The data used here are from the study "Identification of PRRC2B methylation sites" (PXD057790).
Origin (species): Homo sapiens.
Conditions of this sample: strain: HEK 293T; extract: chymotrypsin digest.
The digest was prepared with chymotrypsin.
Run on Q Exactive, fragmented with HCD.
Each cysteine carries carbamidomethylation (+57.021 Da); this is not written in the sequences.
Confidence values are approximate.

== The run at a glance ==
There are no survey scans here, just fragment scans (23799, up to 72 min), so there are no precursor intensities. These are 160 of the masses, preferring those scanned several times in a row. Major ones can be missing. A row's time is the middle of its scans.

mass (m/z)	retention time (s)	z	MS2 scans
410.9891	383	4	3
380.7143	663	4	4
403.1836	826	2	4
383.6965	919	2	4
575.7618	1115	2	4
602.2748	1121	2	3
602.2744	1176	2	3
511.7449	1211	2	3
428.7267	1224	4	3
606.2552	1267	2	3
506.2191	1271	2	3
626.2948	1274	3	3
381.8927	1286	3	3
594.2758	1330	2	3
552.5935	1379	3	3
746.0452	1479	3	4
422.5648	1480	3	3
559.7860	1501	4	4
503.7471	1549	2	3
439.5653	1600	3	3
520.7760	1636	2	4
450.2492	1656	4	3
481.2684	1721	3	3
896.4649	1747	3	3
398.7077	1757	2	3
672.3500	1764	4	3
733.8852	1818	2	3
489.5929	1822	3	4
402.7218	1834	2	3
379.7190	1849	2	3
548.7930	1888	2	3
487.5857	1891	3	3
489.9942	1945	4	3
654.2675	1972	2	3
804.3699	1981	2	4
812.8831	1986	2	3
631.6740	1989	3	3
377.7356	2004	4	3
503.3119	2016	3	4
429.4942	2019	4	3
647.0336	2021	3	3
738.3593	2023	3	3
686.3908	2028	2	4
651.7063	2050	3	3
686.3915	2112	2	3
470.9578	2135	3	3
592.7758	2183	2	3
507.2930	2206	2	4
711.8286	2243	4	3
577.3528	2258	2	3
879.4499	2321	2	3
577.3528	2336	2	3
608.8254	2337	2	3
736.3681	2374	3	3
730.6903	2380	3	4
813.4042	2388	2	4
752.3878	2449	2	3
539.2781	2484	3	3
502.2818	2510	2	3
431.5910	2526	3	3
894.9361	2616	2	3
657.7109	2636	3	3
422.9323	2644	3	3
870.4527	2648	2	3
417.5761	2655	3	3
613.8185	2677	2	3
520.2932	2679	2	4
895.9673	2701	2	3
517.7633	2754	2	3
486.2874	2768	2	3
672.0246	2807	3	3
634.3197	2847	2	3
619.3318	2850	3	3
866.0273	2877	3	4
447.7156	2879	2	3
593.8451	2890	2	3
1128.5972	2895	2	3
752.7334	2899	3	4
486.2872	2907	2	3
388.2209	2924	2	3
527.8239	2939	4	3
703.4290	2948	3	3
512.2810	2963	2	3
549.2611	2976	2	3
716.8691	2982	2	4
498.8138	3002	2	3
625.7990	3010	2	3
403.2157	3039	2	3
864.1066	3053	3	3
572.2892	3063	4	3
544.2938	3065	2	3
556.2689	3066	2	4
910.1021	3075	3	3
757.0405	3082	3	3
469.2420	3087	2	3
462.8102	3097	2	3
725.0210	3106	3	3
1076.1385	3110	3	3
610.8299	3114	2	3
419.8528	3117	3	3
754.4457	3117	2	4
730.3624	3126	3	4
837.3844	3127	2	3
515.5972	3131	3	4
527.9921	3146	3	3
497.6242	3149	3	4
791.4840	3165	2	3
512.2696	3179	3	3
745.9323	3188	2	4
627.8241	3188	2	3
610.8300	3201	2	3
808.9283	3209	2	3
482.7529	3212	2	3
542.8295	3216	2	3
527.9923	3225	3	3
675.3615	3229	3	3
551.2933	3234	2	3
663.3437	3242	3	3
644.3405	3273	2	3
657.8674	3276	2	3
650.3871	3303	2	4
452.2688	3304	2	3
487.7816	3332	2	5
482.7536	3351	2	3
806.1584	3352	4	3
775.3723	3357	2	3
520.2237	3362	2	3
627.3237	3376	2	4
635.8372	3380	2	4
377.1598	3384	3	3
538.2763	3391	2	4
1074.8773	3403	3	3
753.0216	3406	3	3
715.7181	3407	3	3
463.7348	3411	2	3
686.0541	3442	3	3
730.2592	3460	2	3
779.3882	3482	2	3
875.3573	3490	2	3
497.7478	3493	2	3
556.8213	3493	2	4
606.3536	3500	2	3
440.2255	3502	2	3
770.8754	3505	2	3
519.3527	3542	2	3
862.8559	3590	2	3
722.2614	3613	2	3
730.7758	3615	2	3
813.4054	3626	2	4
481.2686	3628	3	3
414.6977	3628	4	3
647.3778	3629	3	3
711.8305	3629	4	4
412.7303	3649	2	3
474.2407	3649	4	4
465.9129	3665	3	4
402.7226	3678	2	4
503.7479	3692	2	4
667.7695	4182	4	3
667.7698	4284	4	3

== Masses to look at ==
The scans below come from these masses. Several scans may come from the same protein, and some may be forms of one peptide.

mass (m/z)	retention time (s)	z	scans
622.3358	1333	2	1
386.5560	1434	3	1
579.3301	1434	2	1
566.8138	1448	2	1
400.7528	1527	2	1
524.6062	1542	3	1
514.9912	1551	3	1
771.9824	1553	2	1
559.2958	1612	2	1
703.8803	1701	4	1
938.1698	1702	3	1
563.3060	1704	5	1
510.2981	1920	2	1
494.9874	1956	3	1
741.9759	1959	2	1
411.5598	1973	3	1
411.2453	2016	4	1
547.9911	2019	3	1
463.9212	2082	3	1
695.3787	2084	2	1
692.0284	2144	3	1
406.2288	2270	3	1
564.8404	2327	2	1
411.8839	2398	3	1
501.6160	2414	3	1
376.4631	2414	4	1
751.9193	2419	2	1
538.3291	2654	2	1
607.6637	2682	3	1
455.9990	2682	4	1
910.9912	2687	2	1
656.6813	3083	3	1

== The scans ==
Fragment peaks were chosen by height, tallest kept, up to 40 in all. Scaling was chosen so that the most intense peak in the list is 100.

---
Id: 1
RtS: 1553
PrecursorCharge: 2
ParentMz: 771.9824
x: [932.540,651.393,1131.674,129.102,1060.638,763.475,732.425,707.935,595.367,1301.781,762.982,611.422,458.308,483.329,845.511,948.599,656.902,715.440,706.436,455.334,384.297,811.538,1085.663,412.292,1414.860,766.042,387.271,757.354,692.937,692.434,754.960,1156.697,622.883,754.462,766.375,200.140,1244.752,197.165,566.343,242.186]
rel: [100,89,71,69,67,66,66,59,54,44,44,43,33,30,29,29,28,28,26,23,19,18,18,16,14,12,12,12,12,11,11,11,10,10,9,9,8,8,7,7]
Proposed peptide: KLGLAKSIHHARVL - confident
Peaks accounted for: 200.140 (internal AK), 242.186 (b2+), 384.297 (a4+), 387.271 (y3+), 412.292 (b4+), 455.334 (a5+), 458.308 (y4+), 483.329 (b5+), 566.343 (y10++), 595.367 (y5+), 611.422 (b6+), 622.883 (y11++), 651.393 (y12++), 656.902 (b12++), 706.436 (b13++), 707.935 (y13++), 732.425 (y6+), 762.982 (precursor-H2O++), 763.475 (precursor-NH3++), 811.538 (b8+), 845.511 (y7+), 932.540 (y8+), 948.599 (b9+), 1060.638 (y9+), 1085.663 (b10+), 1131.674 (y10+), 1156.697 (b11+), 1244.752 (y11+), 1301.781 (y12+), 1414.860 (y13+)

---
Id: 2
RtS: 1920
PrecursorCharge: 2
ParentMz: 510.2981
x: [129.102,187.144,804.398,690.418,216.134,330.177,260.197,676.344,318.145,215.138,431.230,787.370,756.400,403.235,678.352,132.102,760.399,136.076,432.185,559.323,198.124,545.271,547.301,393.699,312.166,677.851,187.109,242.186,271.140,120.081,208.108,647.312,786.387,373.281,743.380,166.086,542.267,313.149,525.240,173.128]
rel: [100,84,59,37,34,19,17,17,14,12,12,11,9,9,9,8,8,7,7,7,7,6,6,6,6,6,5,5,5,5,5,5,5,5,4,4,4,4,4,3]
Proposed peptide: SKNPGYIKL - confident
Peaks accounted for: 132.102 (y1+), 136.076 (Imm-Y), 198.124 (b2-H2O+), 216.134 (b2+), 242.186 (y2-H2O+), 260.197 (y2+), 312.166 (b3-H2O+), 313.149 (b3-NH3+), 318.145 (internal PGY), 330.177 (b3+), 373.281 (y3+), 431.230 (internal PGYI), 432.185 (internal NPGY), 559.323 (internal PGYIK), 647.312 (b6+), 690.418 (y6+), 760.399 (b7+)

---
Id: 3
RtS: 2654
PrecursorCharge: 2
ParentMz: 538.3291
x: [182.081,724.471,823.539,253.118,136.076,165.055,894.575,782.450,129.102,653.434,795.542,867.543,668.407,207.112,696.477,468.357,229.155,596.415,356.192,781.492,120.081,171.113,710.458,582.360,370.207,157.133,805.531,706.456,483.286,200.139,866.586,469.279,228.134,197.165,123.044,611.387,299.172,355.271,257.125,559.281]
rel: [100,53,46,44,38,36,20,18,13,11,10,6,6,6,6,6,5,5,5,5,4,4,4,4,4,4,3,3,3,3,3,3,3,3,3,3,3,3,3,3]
Proposed peptide: KLLLGAGAVAY - confident
Peaks accounted for: 136.076 (Imm-Y), 171.113 (internal LG), 182.081 (y1+), 228.134 (internal GAV), 253.118 (y2+), 257.125 (internal GAGA), 299.172 (internal LGAG), 355.271 (b3+), 468.357 (b4+), 596.415 (b6+), 653.434 (b7+), 696.477 (a8+), 706.456 (b8-H2O+), 724.471 (b8+), 795.542 (a9+), 805.531 (b9-H2O+), 823.539 (b9+), 866.586 (a10+), 894.575 (b10+)

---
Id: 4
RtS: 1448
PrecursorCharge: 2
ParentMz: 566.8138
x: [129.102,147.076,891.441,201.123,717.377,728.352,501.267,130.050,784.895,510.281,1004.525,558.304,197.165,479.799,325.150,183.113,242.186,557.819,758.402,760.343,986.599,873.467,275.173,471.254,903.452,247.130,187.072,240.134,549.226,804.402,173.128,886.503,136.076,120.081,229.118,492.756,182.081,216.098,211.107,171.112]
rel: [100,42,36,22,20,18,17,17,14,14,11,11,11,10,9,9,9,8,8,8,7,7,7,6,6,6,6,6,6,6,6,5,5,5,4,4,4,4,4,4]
Proposed peptide: KISSPTGSKDL - confident
Peaks accounted for: 229.118 (y2-H2O+), 242.186 (b2+), 247.130 (y2+), 471.254 (internal PTGSK), 492.756 (b10-NH3++), 501.267 (b10++), 558.304 (precursor-NH3++), 717.377 (y7+), 758.402 (b8+), 804.402 (y8+), 886.503 (b9+), 891.441 (y9+), 1004.525 (y10+)

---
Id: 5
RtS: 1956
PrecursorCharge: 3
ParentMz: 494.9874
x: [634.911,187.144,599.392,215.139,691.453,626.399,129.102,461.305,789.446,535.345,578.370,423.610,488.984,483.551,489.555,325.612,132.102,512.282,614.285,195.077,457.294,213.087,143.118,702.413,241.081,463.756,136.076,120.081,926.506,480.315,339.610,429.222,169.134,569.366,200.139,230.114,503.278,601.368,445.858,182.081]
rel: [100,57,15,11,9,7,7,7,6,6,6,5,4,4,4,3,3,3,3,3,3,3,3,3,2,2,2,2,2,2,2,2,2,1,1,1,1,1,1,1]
Proposed peptide: TLAKIRKAARELL - confident
Peaks accounted for: 132.102 (y1+), 187.144 (a2+), 200.139 (internal AK), 215.139 (b2+), 423.610 (y11+++), 461.305 (y12+++), 488.984 (precursor-H2O+++), 535.345 (y9++), 599.392 (y10++), 601.368 (y5+), 626.399 (y11-NH3++), 634.911 (y11++), 691.453 (y12++)

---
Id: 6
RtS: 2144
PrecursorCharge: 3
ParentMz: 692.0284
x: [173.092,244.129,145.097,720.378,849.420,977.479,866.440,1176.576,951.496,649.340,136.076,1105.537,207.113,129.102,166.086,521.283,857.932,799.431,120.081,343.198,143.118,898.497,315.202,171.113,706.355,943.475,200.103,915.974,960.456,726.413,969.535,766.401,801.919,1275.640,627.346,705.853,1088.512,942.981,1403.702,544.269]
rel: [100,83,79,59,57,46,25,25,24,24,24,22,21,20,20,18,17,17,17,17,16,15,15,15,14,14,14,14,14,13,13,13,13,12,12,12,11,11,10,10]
Proposed peptide: TAAVEAKQVAQQEAQRAQF - confident
Peaks accounted for: 120.081 (Imm-F), 143.118 (internal AV-CO), 145.097 (a2+), 166.086 (y1+), 171.113 (internal AV), 173.092 (b2+), 200.103 (internal AQ), 244.129 (b3+), 315.202 (a4+), 343.198 (b4+), 521.283 (y4+), 544.269 (y9-H2O++), 649.340 (y5+), 720.378 (y6+), 766.401 (y13++), 799.431 (b8+), 801.919 (y14++), 849.420 (y7+), 857.932 (y15-NH3++), 866.440 (y15++), 898.497 (b9+), 915.974 (y16++), 942.981 (y17-NH3++), 943.475 (y17-NH3++ 13C), 951.496 (y17++), 960.456 (y8-NH3+), 969.535 (b10+), 977.479 (y8+), 1088.512 (y9-NH3+), 1105.537 (y9+), 1176.576 (y10+), 1275.640 (y11+), 1403.702 (y12+)

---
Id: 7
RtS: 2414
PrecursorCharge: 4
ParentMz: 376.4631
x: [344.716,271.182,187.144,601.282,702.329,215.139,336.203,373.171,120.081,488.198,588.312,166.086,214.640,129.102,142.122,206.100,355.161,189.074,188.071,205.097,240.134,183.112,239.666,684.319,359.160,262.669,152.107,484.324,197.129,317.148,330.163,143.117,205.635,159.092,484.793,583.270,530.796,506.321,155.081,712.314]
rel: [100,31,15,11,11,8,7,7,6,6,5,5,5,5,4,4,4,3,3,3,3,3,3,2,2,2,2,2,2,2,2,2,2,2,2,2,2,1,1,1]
Proposed peptide: LTLDEKDPRRLF - probable
Peaks accounted for: 120.081 (Imm-F), 166.086 (y1+), 187.144 (a2+), 197.129 (b2-H2O+), 215.139 (b2+), 330.163 (internal TLD), 336.203 (y5-NH3++), 344.716 (y5++), 355.161 (internal DEK-H2O), 373.171 (internal DEK), 488.198 (internal DEKD), 530.796 (y8++), 588.312 (y9++)

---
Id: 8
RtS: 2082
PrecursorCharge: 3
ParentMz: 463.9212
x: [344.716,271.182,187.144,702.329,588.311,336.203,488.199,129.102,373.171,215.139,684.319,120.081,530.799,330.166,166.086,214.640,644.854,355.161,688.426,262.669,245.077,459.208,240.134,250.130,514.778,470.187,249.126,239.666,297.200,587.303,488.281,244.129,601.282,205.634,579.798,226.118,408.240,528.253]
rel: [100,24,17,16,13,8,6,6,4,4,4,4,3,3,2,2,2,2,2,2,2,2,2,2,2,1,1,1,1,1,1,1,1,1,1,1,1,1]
Compared with scan 7, this peptide measures about 113.08 Da lighter. Shared peaks include scan 7's y1+, y5++, y8++ and y9++.
Proposed peptide: TLDEKDPRRLF - confident
Peaks accounted for: 120.081 (Imm-F), 166.086 (y1+), 187.144 (a2+), 215.139 (b2+), 244.129 (internal KD), 245.077 (internal DE), 330.166 (b3+), 336.203 (y5-NH3++), 344.716 (y5++), 355.161 (internal DEK-H2O), 373.171 (internal DEK), 459.208 (b4+), 488.199 (internal DEKD), 530.799 (y8++), 579.798 (y9-NH3++), 587.303 (b5+), 588.311 (y9++), 644.854 (y10++), 684.319 (b6-H2O+), 688.426 (y5+), 702.329 (b6+)

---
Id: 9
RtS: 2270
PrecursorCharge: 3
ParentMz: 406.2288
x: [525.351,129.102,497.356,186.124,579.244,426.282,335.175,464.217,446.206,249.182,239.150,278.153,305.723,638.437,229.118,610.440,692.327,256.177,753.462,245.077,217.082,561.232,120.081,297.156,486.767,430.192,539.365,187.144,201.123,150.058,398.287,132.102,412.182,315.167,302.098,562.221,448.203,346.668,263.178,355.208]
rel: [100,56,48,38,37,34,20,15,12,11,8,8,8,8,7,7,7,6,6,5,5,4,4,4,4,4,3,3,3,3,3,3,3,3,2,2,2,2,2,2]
Proposed peptide: VRIGVLDEGKM - confident
Peaks accounted for: 150.058 (y1+), 186.124 (internal GK), 201.123 (internal LD-CO), 217.082 (internal DE-CO), 229.118 (internal LD), 239.150 (b2-NH3+), 245.077 (internal DE), 256.177 (b2+), 263.178 (b5++), 278.153 (y2+), 297.156 (internal EGK-H2O), 302.098 (internal DEG), 315.167 (internal EGK), 335.175 (y3+), 346.668 (y6++), 398.287 (a4+), 426.282 (b4+), 430.192 (internal DEGK), 446.206 (y4-H2O+), 464.217 (y4+), 497.356 (a5+), 525.351 (b5+), 561.232 (y5-H2O+), 562.221 (y5-NH3+), 579.244 (y5+), 610.440 (a6+), 638.437 (b6+), 692.327 (y6+), 753.462 (b7+)

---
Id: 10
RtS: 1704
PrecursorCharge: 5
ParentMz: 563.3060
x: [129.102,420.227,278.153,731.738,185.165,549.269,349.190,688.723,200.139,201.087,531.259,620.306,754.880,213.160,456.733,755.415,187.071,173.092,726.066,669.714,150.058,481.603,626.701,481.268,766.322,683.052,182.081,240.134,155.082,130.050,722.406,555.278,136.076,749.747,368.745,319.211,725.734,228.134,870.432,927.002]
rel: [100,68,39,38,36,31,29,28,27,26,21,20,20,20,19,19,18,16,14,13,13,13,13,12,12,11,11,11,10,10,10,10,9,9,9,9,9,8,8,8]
Proposed peptide: LVEKAKQEQRQKIVQAEGEAEAAKM - probable
Peaks accounted for: 150.058 (y1+), 173.092 (internal AE-CO), 185.165 (a2+), 187.071 (internal EG), 200.139 (internal KA), 201.087 (internal AE), 213.160 (b2+), 228.134 (internal VQ), 278.153 (y2+), 349.190 (y3+), 420.227 (y4+), 531.259 (y5-H2O+), 549.269 (y5+), 620.306 (y6+), 626.701 (b16+++), 669.714 (b17+++), 688.723 (b18+++), 731.738 (b19+++), 755.415 (b20+++)

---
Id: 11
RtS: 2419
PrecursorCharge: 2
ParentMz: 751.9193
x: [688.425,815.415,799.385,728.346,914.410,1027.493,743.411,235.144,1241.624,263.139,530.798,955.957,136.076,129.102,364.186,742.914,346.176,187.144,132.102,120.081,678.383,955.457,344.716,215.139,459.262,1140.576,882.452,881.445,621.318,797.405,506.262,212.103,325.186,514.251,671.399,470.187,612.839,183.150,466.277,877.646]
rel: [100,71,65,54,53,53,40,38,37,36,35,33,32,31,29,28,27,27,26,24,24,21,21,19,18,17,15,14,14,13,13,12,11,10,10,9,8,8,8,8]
Against scan 8, the neutral mass is about 113.08 Da heavier. Shared peaks include that scan's y5+ and y8++. Moved by the same mass: scan 8's b6+ to 815.415 (b7+ here).
Proposed peptide: LTLDEKDPRRLF - probable
Peaks accounted for: 120.081 (Imm-F), 187.144 (a2+), 215.139 (b2+), 466.277 (y7++), 530.798 (y8++), 612.839 (b10++), 671.399 (y5-NH3+), 688.425 (y5+), 742.914 (precursor-H2O++), 743.411 (precursor-NH3++), 797.405 (b7-H2O+), 815.415 (b7+)
Likely interfering peptide: YVTIIDAPGHRDF (2+), giving 263.139 (b2+), 364.186 (b3+), 728.346 (y6+), 799.385 (y7+), 914.410 (y8+), 1027.493 (y9+), 1140.576 (y10+), 1241.624 (y11+)

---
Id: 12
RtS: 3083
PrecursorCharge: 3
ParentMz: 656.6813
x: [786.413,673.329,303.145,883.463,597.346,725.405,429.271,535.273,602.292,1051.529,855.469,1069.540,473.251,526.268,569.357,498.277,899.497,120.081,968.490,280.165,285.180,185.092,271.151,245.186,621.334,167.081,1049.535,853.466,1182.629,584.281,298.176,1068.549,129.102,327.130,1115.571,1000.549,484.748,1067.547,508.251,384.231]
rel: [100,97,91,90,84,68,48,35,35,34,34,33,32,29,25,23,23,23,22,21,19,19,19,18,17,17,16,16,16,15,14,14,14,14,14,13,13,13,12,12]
Proposed peptide: NRIGGVQQDTILAEGLHF - confident
Peaks accounted for: 120.081 (Imm-F), 271.151 (b2+), 303.145 (y2+), 384.231 (b3+), 473.251 (y4+), 484.748 (b9++), 498.277 (b5+), 526.268 (b10-H2O++), 535.273 (b10++), 584.281 (y5-H2O+), 597.346 (b6+), 602.292 (y5+), 673.329 (y6+), 725.405 (b7+), 786.413 (y7+), 853.466 (b8+), 899.497 (y8+), 968.490 (b9+), 1000.549 (y9+), 1051.529 (b10-H2O+), 1069.540 (b10+), 1115.571 (y10+), 1182.629 (b11+)

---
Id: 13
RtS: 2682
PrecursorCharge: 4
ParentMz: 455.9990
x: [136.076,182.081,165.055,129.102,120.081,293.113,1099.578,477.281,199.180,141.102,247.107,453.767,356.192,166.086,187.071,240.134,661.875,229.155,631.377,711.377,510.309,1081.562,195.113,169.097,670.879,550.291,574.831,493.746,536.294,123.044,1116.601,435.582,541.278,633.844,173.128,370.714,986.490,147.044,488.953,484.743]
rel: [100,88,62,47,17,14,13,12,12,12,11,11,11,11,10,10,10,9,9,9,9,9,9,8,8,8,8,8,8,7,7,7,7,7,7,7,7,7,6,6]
Proposed peptide: EKSRLDQELKLIGEY - probable
Peaks accounted for: 136.076 (Imm-Y), 182.081 (y1+), 187.071 (internal GE), 240.134 (b2-H2O+), 293.113 (y2-H2O+), 356.192 (b6-H2O++), 484.743 (b8-H2O++), 493.746 (b8++), 550.291 (b9++), 661.875 (b11-H2O++), 670.879 (b11++), 711.377 (b6-H2O+), 986.490 (b8+), 1081.562 (b9-H2O+), 1099.578 (b9+)

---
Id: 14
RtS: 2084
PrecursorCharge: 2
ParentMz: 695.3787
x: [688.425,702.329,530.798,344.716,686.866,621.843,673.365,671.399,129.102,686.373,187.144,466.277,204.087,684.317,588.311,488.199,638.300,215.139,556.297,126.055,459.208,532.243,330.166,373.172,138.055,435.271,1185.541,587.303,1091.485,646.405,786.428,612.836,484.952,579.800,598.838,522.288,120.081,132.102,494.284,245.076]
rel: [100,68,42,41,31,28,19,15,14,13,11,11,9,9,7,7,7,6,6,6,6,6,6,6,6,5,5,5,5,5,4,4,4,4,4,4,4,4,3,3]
The same neutral mass as scan 8, in a different charge state and at about the same time. The peaks in common include that scan's b3+, b4+, b5+, b6+, y5+, y5++, y8++ and y9++.
Proposed peptide: TLDEKDPRRLF - confident
Peaks accounted for: 120.081 (Imm-F), 187.144 (a2+), 215.139 (b2+), 245.076 (internal DE), 330.166 (b3+), 344.716 (y5++), 373.172 (internal DEK), 435.271 (y3+), 459.208 (b4+), 466.277 (y7++), 488.199 (internal DEKD), 522.288 (y8-NH3++), 530.798 (y8++), 556.297 (b9++), 579.800 (y9-NH3++), 587.303 (b5+), 588.311 (y9++), 612.836 (b10++), 671.399 (y5-NH3+), 684.317 (b6-H2O+), 686.373 (precursor-H2O++), 686.866 (precursor-NH3++), 688.425 (y5+), 702.329 (b6+), 786.428 (y6-NH3+)

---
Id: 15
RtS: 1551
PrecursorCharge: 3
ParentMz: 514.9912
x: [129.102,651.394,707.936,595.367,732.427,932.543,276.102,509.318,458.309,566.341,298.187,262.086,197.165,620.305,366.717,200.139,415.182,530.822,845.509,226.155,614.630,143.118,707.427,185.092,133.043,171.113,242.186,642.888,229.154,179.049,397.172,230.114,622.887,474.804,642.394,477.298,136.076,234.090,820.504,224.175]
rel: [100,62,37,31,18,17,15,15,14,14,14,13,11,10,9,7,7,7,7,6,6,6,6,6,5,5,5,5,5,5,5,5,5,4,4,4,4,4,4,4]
The same neutral mass as scan 1, at another charge and at about the same time. Recurring here: scan 1's y5+, y6+, y7+, y8+, y10++, y11++, y12++ and y13++.
Proposed peptide: KLGLAKSIHHARVL - confident
Peaks accounted for: 143.118 (internal LG-CO), 171.113 (internal LG), 200.139 (internal AK), 224.175 (b2-H2O+), 242.186 (b2+), 298.187 (y5++), 366.717 (y6++), 458.309 (y4+), 474.804 (b9++), 509.318 (precursor-NH3+++), 530.822 (y9++), 566.341 (y10++), 595.367 (y5+), 622.887 (y11++), 642.394 (y12-H2O++), 651.394 (y12++), 707.936 (y13++), 732.427 (y6+), 845.509 (y7+), 932.543 (y8+)

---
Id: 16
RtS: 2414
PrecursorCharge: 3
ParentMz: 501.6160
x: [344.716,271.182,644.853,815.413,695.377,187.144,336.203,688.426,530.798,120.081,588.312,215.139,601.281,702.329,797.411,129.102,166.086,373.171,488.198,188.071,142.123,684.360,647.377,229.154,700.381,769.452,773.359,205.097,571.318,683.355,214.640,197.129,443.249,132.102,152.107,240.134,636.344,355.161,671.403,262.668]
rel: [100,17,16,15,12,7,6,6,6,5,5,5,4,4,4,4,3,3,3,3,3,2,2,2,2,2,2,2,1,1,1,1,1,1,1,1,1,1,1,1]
Same neutral mass as scan 11, in a different charge state and at about the same time. Recurring here: scan 11's b2+, b7+, y5+ and y8++.
Proposed peptide: LTLDEKDPRRLF - confident
Peaks accounted for: 120.081 (Imm-F), 166.086 (y1+), 187.144 (a2+), 197.129 (b2-H2O+), 215.139 (b2+), 336.203 (y5-NH3++), 344.716 (y5++), 355.161 (internal DEK-H2O), 373.171 (internal DEK), 443.249 (b4+), 488.198 (internal DEKD), 530.798 (y8++), 588.312 (y9++), 636.344 (y10-NH3++), 644.853 (y10++), 671.403 (y5-NH3+), 683.355 (b6-NH3+), 688.426 (y5+), 695.377 (y11++), 700.381 (b6+), 797.411 (b7-H2O+), 815.413 (b7+)

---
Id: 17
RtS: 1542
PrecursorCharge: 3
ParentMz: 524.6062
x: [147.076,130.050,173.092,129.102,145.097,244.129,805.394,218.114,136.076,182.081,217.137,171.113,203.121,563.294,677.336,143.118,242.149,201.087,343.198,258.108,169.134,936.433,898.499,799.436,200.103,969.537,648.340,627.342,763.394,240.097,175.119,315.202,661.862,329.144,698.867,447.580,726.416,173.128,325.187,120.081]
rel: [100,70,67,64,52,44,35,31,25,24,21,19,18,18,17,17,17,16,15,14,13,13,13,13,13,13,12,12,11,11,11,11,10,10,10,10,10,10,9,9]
Compared with scan 6, the neutral mass is about 502.27 Da lighter. Shared peaks include scan 6's b2+, b3+, b4+, b8+, b9+ and b10+. Shifted by that mass: scan 6's y5+ to 147.076 (y1+ here), y6+ to 218.114 (y2+ here).
Proposed peptide: TAAVEAKQVAQQEAQ - confident
Peaks accounted for: 130.050 (y1-NH3+), 143.118 (internal AV-CO), 145.097 (a2+), 147.076 (y1+), 171.113 (internal AV), 173.092 (b2+), 200.103 (y2-H2O+), 201.087 (y2-NH3+), 218.114 (y2+), 240.097 (internal QE-H2O), 242.149 (internal AAV), 244.129 (b3+), 258.108 (internal QE), 315.202 (a4+), 325.187 (b4-H2O+), 329.144 (y3-H2O+), 343.198 (b4+), 799.436 (b8+), 898.499 (b9+), 969.537 (b10+)

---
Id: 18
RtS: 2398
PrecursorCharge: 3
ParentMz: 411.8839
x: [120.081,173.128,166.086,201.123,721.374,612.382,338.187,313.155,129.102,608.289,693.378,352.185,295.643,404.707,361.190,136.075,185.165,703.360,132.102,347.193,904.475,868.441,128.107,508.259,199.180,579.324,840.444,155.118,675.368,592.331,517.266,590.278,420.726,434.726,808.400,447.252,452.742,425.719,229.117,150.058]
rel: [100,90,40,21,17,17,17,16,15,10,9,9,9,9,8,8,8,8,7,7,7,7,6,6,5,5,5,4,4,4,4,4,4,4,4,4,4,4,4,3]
Proposed peptide: TVEGGHRAIFF - confident
Peaks accounted for: 120.081 (Imm-F), 166.086 (y1+), 173.128 (a2+), 201.123 (b2+), 229.117 (internal VE), 313.155 (y2+), 404.707 (b8++), 452.742 (y8++), 508.259 (y9-H2O++), 517.266 (y9++), 808.400 (b8+), 904.475 (y8+)

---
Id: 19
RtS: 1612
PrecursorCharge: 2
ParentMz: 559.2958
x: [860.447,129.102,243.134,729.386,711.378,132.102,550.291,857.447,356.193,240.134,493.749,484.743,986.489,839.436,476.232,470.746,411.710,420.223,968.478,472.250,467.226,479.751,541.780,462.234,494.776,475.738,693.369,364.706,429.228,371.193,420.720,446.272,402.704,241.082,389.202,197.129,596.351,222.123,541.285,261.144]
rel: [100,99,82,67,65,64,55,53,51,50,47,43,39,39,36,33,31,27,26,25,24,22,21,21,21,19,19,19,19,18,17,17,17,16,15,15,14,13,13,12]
Proposed peptide: EKSRLDQEL - confident
Peaks accounted for: 132.102 (y1+), 240.134 (b2-H2O+), 243.134 (y2-H2O+), 261.144 (y2+), 356.193 (b6-H2O++), 371.193 (y3-H2O+), 389.202 (y3+), 420.223 (b7-H2O++), 429.228 (b7++), 472.250 (internal SRLD), 484.743 (b8-H2O++), 493.749 (b8++), 494.776 (y8++), 550.291 (precursor-H2O++), 596.351 (b5-H2O+), 711.378 (b6-H2O+), 729.386 (b6+), 839.436 (b7-H2O+), 857.447 (b7+), 860.447 (y7+), 968.478 (b8-H2O+), 986.489 (b8+)

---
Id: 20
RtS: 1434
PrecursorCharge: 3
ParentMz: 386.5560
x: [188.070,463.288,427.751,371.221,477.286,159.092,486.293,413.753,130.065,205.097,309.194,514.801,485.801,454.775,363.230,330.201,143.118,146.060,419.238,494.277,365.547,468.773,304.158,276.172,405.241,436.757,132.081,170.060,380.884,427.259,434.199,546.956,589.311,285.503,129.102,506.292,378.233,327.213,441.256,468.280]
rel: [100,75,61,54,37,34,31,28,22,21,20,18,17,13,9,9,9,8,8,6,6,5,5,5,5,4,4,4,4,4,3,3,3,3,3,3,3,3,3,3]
Proposed peptide: GLRNKREVW - confident
Peaks accounted for: 143.118 (a2+), 159.092 (Imm-W), 205.097 (y1+), 276.172 (b5-H2O++), 327.213 (b3+), 363.230 (b6++), 380.884 (precursor-NH3+++), 419.238 (b7-NH3++), 427.751 (b7++), 441.256 (b4+), 468.280 (b8-H2O++), 468.773 (b8-NH3++), 477.286 (b8++), 494.277 (y7++), 589.311 (y4+)

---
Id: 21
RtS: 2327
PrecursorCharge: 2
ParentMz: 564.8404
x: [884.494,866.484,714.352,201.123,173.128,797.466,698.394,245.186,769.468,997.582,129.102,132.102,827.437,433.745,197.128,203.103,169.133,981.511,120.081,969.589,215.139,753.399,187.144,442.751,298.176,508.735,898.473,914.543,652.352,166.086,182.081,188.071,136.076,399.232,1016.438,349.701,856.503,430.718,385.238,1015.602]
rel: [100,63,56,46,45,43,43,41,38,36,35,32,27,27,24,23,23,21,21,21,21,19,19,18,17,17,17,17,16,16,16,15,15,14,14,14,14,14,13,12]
Proposed peptide: ITQRAQVSLL - confident
Peaks accounted for: 132.102 (y1+), 173.128 (internal SL-CO), 187.144 (a2+), 197.128 (b2-H2O+), 201.123 (internal SL), 215.139 (b2+), 245.186 (y2+), 349.701 (b6++), 399.232 (b7++), 433.745 (b8-H2O++), 442.751 (b8++), 698.394 (b6+), 769.468 (a7+), 797.466 (b7+), 856.503 (a8+), 866.484 (b8-H2O+), 884.494 (b8+), 914.543 (y8+), 969.589 (a9+), 997.582 (b9+)

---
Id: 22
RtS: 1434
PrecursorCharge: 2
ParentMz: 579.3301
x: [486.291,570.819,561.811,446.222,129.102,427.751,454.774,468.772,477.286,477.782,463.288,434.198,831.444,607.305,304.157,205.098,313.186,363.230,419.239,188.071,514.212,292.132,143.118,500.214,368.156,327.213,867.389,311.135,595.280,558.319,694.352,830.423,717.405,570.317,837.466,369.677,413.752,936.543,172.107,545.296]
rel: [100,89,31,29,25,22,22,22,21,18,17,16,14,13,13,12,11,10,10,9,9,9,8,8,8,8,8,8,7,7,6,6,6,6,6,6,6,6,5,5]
Same neutral mass as scan 20, in a different charge state and at about the same time. The peaks in common include that scan's b3+, b6++, b7++, b8++ and y1+.
Proposed peptide: GLRNKREVW - confident
Peaks accounted for: 143.118 (a2+), 205.098 (y1+), 327.213 (b3+), 363.230 (b6++), 419.239 (b7-NH3++), 427.751 (b7++), 468.772 (b8-NH3++), 477.286 (b8++), 570.819 (precursor-NH3++), 717.405 (y5+), 831.444 (y6+), 837.466 (b7-NH3+), 936.543 (b8-NH3+)

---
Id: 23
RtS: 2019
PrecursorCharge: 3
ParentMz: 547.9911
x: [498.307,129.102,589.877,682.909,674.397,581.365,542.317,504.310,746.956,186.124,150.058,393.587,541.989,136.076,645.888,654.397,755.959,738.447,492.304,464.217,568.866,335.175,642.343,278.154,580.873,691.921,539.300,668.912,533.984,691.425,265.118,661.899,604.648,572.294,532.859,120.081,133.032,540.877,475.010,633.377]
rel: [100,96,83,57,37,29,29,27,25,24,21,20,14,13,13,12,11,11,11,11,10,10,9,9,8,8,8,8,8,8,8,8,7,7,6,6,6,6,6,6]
Compared with scan 9, this peptide measures about 425.29 Da heavier. Shared peaks include scan 9's y1+, y2+, y3+ and y4+.
Proposed peptide: RRLVRIGVLDEGKM - probable
Peaks accounted for: 150.058 (y1+), 186.124 (internal GK), 278.154 (y2+), 335.175 (y3+), 464.217 (y4+), 541.989 (precursor-H2O+++), 542.317 (precursor-NH3+++), 580.873 (b10-H2O++), 581.365 (b10-NH3++), 589.877 (b10++), 645.888 (b11-NH3++), 654.397 (b11++), 674.397 (b12-NH3++), 682.909 (b12++), 738.447 (b13-NH3++), 746.956 (b13++)

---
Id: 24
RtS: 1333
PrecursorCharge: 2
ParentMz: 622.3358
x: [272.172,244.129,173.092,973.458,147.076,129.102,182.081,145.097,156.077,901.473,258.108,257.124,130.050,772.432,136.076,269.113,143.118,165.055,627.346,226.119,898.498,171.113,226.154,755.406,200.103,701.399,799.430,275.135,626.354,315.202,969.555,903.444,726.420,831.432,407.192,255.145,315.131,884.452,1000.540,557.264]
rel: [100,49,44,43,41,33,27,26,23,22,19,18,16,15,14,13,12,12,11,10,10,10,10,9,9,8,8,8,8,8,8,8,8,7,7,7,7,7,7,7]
Against scan 17, the neutral mass is about 328.14 Da lighter. Shared peaks include scan 17's b2+, b3+, b8+, b9+ and y1+.
Proposed peptide: TAAVEAKQVAQQ - confident
Peaks accounted for: 130.050 (y1-NH3+), 143.118 (internal AV-CO), 145.097 (a2+), 147.076 (y1+), 171.113 (internal AV), 173.092 (b2+), 200.103 (internal AQ), 226.119 (b3-H2O+), 244.129 (b3+), 257.124 (y2-H2O+), 258.108 (y2-NH3+), 275.135 (y2+), 701.399 (y6+), 755.406 (y7-NH3+), 772.432 (y7+), 799.430 (b8+), 884.452 (y8-NH3+), 898.498 (b9+), 901.473 (y8+), 1000.540 (y9+)

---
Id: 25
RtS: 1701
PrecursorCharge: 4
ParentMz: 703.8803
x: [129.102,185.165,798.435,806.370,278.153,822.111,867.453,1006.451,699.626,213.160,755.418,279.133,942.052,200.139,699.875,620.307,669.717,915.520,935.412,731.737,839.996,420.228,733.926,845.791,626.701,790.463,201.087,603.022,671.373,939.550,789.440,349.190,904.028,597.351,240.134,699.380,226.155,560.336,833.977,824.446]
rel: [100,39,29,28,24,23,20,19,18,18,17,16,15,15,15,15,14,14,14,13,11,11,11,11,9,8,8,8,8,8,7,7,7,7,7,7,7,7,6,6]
The same neutral mass as scan 10, at another charge and at about the same time. Shared peaks include scan 10's b16+++, b17+++, b19+++, b20+++, y2+, y3+, y4+ and y6+.
Proposed peptide: LVEKAKQEQRQKIVQAEGEAEAAKM - confident
Peaks accounted for: 185.165 (a2+), 200.139 (internal KA), 201.087 (internal AE), 213.160 (b2+), 278.153 (y2+), 349.190 (y3+), 420.228 (y4+), 560.336 (b14+++), 603.022 (b15+++), 620.307 (y6+), 626.701 (b16+++), 669.717 (b17+++), 699.380 (precursor-H2O++++), 699.626 (precursor-NH3++++), 699.875 (precursor-NH3++++ 13C), 731.737 (b19+++), 733.926 (b12++), 755.418 (b20+++), 790.463 (b13++), 798.435 (b21+++), 806.370 (y8+), 822.111 (b22+++), 824.446 (y22+++), 839.996 (b14++), 845.791 (b23+++), 867.453 (y23+++), 904.028 (b15++), 935.412 (y9+), 939.550 (b16++), 1006.451 (y10+)

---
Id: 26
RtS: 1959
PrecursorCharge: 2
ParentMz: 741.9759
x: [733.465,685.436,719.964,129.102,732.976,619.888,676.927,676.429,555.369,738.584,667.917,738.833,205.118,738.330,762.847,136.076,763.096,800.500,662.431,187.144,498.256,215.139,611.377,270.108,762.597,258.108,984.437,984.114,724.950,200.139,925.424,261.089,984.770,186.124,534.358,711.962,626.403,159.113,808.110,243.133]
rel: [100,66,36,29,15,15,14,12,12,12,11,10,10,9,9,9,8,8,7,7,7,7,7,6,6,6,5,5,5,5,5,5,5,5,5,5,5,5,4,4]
Proposed peptide: TLAKIRKAARELL - probable
Peaks accounted for: 187.144 (a2+), 215.139 (b2+), 555.369 (b10++), 611.377 (b11-NH3++), 619.888 (b11++), 626.403 (y11-NH3++), 667.917 (b12-NH3++), 676.429 (b12++), 676.927 (b12++ 13C), 732.976 (precursor-H2O++), 733.465 (precursor-NH3++), 800.500 (y7+)

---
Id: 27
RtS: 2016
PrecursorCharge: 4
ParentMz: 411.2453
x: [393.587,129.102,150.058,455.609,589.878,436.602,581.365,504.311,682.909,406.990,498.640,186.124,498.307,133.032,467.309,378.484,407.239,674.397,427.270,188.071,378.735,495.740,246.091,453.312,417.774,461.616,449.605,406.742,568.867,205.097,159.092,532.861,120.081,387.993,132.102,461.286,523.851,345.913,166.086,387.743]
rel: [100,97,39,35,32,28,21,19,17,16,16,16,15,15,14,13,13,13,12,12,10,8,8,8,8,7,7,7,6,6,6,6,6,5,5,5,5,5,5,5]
The same neutral mass as scan 23, in a different charge state and at about the same time. Recurring here: scan 23's b10++, b12++ and y1+.
Proposed peptide: RRLVRIGVLDEGKM - likely
Peaks accounted for: 150.058 (y1+), 186.124 (internal GK), 393.587 (b10+++), 406.742 (precursor-H2O++++), 406.990 (precursor-NH3++++), 407.239 (precursor-NH3++++ 13C), 417.774 (b7-NH3++), 436.602 (b11+++), 455.609 (b12+++), 467.309 (b8-NH3++), 498.307 (b13+++), 498.640 (b13+++ 13C), 523.851 (b9-NH3++), 581.365 (b10-NH3++), 589.878 (b10++), 674.397 (b12-NH3++), 682.909 (b12++)

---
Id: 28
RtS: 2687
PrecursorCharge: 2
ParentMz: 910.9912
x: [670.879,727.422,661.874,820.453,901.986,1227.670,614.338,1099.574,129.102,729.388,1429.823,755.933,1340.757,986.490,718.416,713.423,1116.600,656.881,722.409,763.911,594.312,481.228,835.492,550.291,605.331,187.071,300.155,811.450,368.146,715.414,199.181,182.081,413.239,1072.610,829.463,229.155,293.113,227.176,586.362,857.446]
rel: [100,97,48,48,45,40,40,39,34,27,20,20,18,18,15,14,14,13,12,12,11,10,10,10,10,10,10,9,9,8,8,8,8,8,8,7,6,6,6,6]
The same neutral mass as scan 13, in a different charge state and at about the same time. The peaks in common include that scan's b8+, b9+, b9++, b11++ and y1+.
Proposed peptide: EKSRLDQELKLIGEY - confident
Peaks accounted for: 182.081 (y1+), 187.071 (internal GE), 199.181 (internal LI-CO), 227.176 (internal LI), 293.113 (y2-H2O+), 300.155 (internal IGE), 368.146 (y3+), 413.239 (internal LIGE), 481.228 (y4+), 550.291 (b9++), 594.312 (y5+), 605.331 (b10-H2O++), 614.338 (b10++), 661.874 (b11-H2O++), 670.879 (b11++), 718.416 (b12-H2O++), 722.409 (y6+), 727.422 (b12++), 729.388 (b6+), 755.933 (b13++), 811.450 (b14-H2O++), 820.453 (b14++), 835.492 (y7+), 857.446 (b7+), 901.986 (precursor-H2O++), 986.490 (b8+), 1099.574 (b9+), 1227.670 (b10+), 1340.757 (b11+)

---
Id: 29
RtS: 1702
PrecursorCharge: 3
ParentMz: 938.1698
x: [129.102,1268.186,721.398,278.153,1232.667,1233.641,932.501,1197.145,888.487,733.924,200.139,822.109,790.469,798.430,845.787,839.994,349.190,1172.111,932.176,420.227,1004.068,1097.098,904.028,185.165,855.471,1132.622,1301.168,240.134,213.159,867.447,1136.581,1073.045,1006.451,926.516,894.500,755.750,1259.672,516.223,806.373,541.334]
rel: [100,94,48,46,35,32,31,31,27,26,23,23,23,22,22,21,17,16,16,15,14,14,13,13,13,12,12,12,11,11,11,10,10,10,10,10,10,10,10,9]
The same neutral mass as scan 25, in a different charge state and at about the same time. Recurring here: scan 25's b14++, b15++, y2+, y3+, y4+, y8+, y10+ and y23+++.
Proposed peptide: LVEKAKQEQRQKIVQAEGEAEAAKM - confident
Peaks accounted for: 185.165 (a2+), 200.139 (internal KA), 213.159 (b2+), 278.153 (y2+), 349.190 (y3+), 420.227 (y4+), 541.334 (b5+), 733.924 (b12++), 790.469 (b13++), 806.373 (y8+), 839.994 (b14++), 867.447 (y23+++), 904.028 (b15++), 926.516 (b8+), 932.176 (precursor-H2O+++), 932.501 (precursor-NH3+++), 1004.068 (b17++), 1006.451 (y10+), 1097.098 (b19++), 1132.622 (b20++), 1136.581 (y20++), 1172.111 (y21++), 1197.145 (b21++), 1232.667 (b22++), 1259.672 (b23-NH3++), 1268.186 (b23++)

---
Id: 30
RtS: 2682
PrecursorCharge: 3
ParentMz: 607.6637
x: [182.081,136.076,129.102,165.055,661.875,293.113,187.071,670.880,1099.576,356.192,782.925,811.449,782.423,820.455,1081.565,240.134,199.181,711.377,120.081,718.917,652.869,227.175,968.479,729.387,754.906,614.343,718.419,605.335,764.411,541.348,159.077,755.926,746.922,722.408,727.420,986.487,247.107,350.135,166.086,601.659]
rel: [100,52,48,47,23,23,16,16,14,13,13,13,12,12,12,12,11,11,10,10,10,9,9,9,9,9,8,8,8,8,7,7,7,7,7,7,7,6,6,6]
Same neutral mass as scan 28, at another charge and at about the same time. Recurring here: scan 28's b9+, b10++, b11++, b12++, b13++, b14++, y1+ and y6+.
Proposed peptide: EKSRLDQELKLIGEY - confident
Peaks accounted for: 136.076 (Imm-Y), 159.077 (internal GE-CO), 182.081 (y1+), 187.071 (internal GE), 199.181 (internal LI-CO), 227.175 (internal LI), 240.134 (b2-H2O+), 293.113 (y2-H2O+), 350.135 (y3-H2O+), 356.192 (b6-H2O++), 601.659 (precursor-H2O+++), 605.335 (b10-H2O++), 614.343 (b10++), 661.875 (b11-H2O++), 670.880 (b11++), 711.377 (b6-H2O+), 718.419 (b12-H2O++), 718.917 (b12-H2O++ 13C), 722.408 (y6+), 727.420 (b12++), 729.387 (b6+), 746.922 (b13-H2O++), 755.926 (b13++), 782.423 (y13++), 782.925 (y13++ 13C), 811.449 (b14-H2O++), 820.455 (b14++), 968.479 (b8-H2O+), 986.487 (b8+), 1081.565 (b9-H2O+), 1099.576 (b9+)

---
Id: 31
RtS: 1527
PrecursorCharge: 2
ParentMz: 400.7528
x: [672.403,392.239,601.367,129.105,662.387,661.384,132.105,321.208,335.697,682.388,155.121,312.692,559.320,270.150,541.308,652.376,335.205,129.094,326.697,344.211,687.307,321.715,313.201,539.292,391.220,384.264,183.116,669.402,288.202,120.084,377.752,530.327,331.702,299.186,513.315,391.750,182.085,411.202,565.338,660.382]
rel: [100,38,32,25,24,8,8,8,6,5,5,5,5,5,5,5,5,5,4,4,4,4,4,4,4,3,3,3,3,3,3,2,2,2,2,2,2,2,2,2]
Proposed peptide: KAARELL - confident
Peaks accounted for: 270.150 (b5-NH3++), 335.205 (b6++), 391.750 (precursor-H2O++), 392.239 (precursor-NH3++), 530.327 (y4+), 539.292 (b5-NH3+), 601.367 (y5+), 652.376 (b6-NH3+), 669.402 (b6+), 672.403 (y6+)

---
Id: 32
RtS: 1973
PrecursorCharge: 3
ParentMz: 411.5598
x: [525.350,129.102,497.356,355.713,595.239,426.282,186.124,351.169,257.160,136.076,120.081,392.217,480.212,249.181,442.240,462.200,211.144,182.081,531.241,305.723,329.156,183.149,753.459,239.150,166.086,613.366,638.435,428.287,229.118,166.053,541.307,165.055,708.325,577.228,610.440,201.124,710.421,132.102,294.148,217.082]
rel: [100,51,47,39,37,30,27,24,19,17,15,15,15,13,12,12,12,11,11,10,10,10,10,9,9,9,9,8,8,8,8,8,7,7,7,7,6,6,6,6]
Relative to scan 9, the neutral mass is about 15.99 Da heavier. Shared peaks include that scan's b4+, b5+, b6+ and b7+. Shifted by that mass: scan 9's y1+ to 166.053, y2+ to 294.148, y3+ to 351.169, y4+ to 480.212, y5+ to 595.239.
Proposed peptide: VRIGVLDEGKM[Oxidation] - confident
Peaks accounted for: 120.081 (b2-NH3++), 166.053 (y1+), 186.124 (internal GK), 201.124 (internal LD-CO), 229.118 (internal LD), 239.150 (b2-NH3+), 294.148 (y2+), 351.169 (y3+), 426.282 (b4+), 462.200 (y4-H2O+), 480.212 (y4+), 497.356 (a5+), 525.350 (b5+), 531.241 (y5-CH4SO+), 577.228 (y5-H2O+), 595.239 (y5+), 610.440 (a6+), 638.435 (b6+), 708.325 (y6+), 753.459 (b7+)

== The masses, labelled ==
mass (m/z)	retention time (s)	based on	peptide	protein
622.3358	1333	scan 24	TAAVEAKQVAQQ	PHB2
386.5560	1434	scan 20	GLRNKREVW	RPS9
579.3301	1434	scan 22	GLRNKREVW	RPS9
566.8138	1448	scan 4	KISSPTGSKDL	PHB2
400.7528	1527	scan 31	KAARELL	RPS9
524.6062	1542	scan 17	TAAVEAKQVAQQEAQ	PHB2
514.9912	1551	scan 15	KLGLAKSIHHARVL	RPS9
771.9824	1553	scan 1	KLGLAKSIHHARVL	RPS9
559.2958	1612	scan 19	EKSRLDQEL	RPS9
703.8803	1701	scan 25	LVEKAKQEQRQKIVQAEGEAEAAKM	PHB2
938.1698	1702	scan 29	LVEKAKQEQRQKIVQAEGEAEAAKM	PHB2
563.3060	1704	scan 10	LVEKAKQEQRQKIVQAEGEAEAAKM	PHB2
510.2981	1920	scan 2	SKNPGYIKL	PHB2
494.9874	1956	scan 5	TLAKIRKAARELL	RPS9
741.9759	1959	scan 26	TLAKIRKAARELL	RPS9
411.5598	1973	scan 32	VRIGVLDEGKM[Oxidation]	RPS9
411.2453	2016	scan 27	RRLVRIGVLDEGKM (uncertain)	RPS9, if the peptide is right
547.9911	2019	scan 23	RRLVRIGVLDEGKM	RPS9
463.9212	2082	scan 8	TLDEKDPRRLF	RPS9
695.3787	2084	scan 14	TLDEKDPRRLF	RPS9
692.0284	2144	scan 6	TAAVEAKQVAQQEAQRAQF	PHB2
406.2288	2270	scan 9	VRIGVLDEGKM	RPS9
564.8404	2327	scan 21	ITQRAQVSLL	PHB2
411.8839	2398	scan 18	TVEGGHRAIFF	PHB2
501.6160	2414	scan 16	LTLDEKDPRRLF	RPS9
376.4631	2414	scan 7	LTLDEKDPRRLF	RPS9
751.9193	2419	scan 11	LTLDEKDPRRLF	RPS9
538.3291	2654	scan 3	KLLLGAGAVAY	PHB2
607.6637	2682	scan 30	EKSRLDQELKLIGEY	RPS9
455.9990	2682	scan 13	EKSRLDQELKLIGEY	RPS9
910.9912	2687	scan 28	EKSRLDQELKLIGEY	RPS9
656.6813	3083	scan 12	NRIGGVQQDTILAEGLHF	PHB2

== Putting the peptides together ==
- Scans 1, 5, 7, 8, 9, 11, 13, 14, 15, 16, 19, 20, 22, 23, 26, 28, 30, 31 and 32: 10 peptides of Small ribosomal subunit protein uS4 (RPS9, P46781). These scans cover residues 21-44, 49-72, 79-92 and 116-129 of its 194 residues. Scan 27 may belong here too.
- Scans 2, 3, 4, 6, 10, 12, 17, 18, 21, 24, 25 and 29: 10 peptides of Prohibitin-2 (PHB2, Q99623). These scans cover residues 24-34, 42-70, 89-99, 154-163, 194-237 and 243-251 of its 299 residues.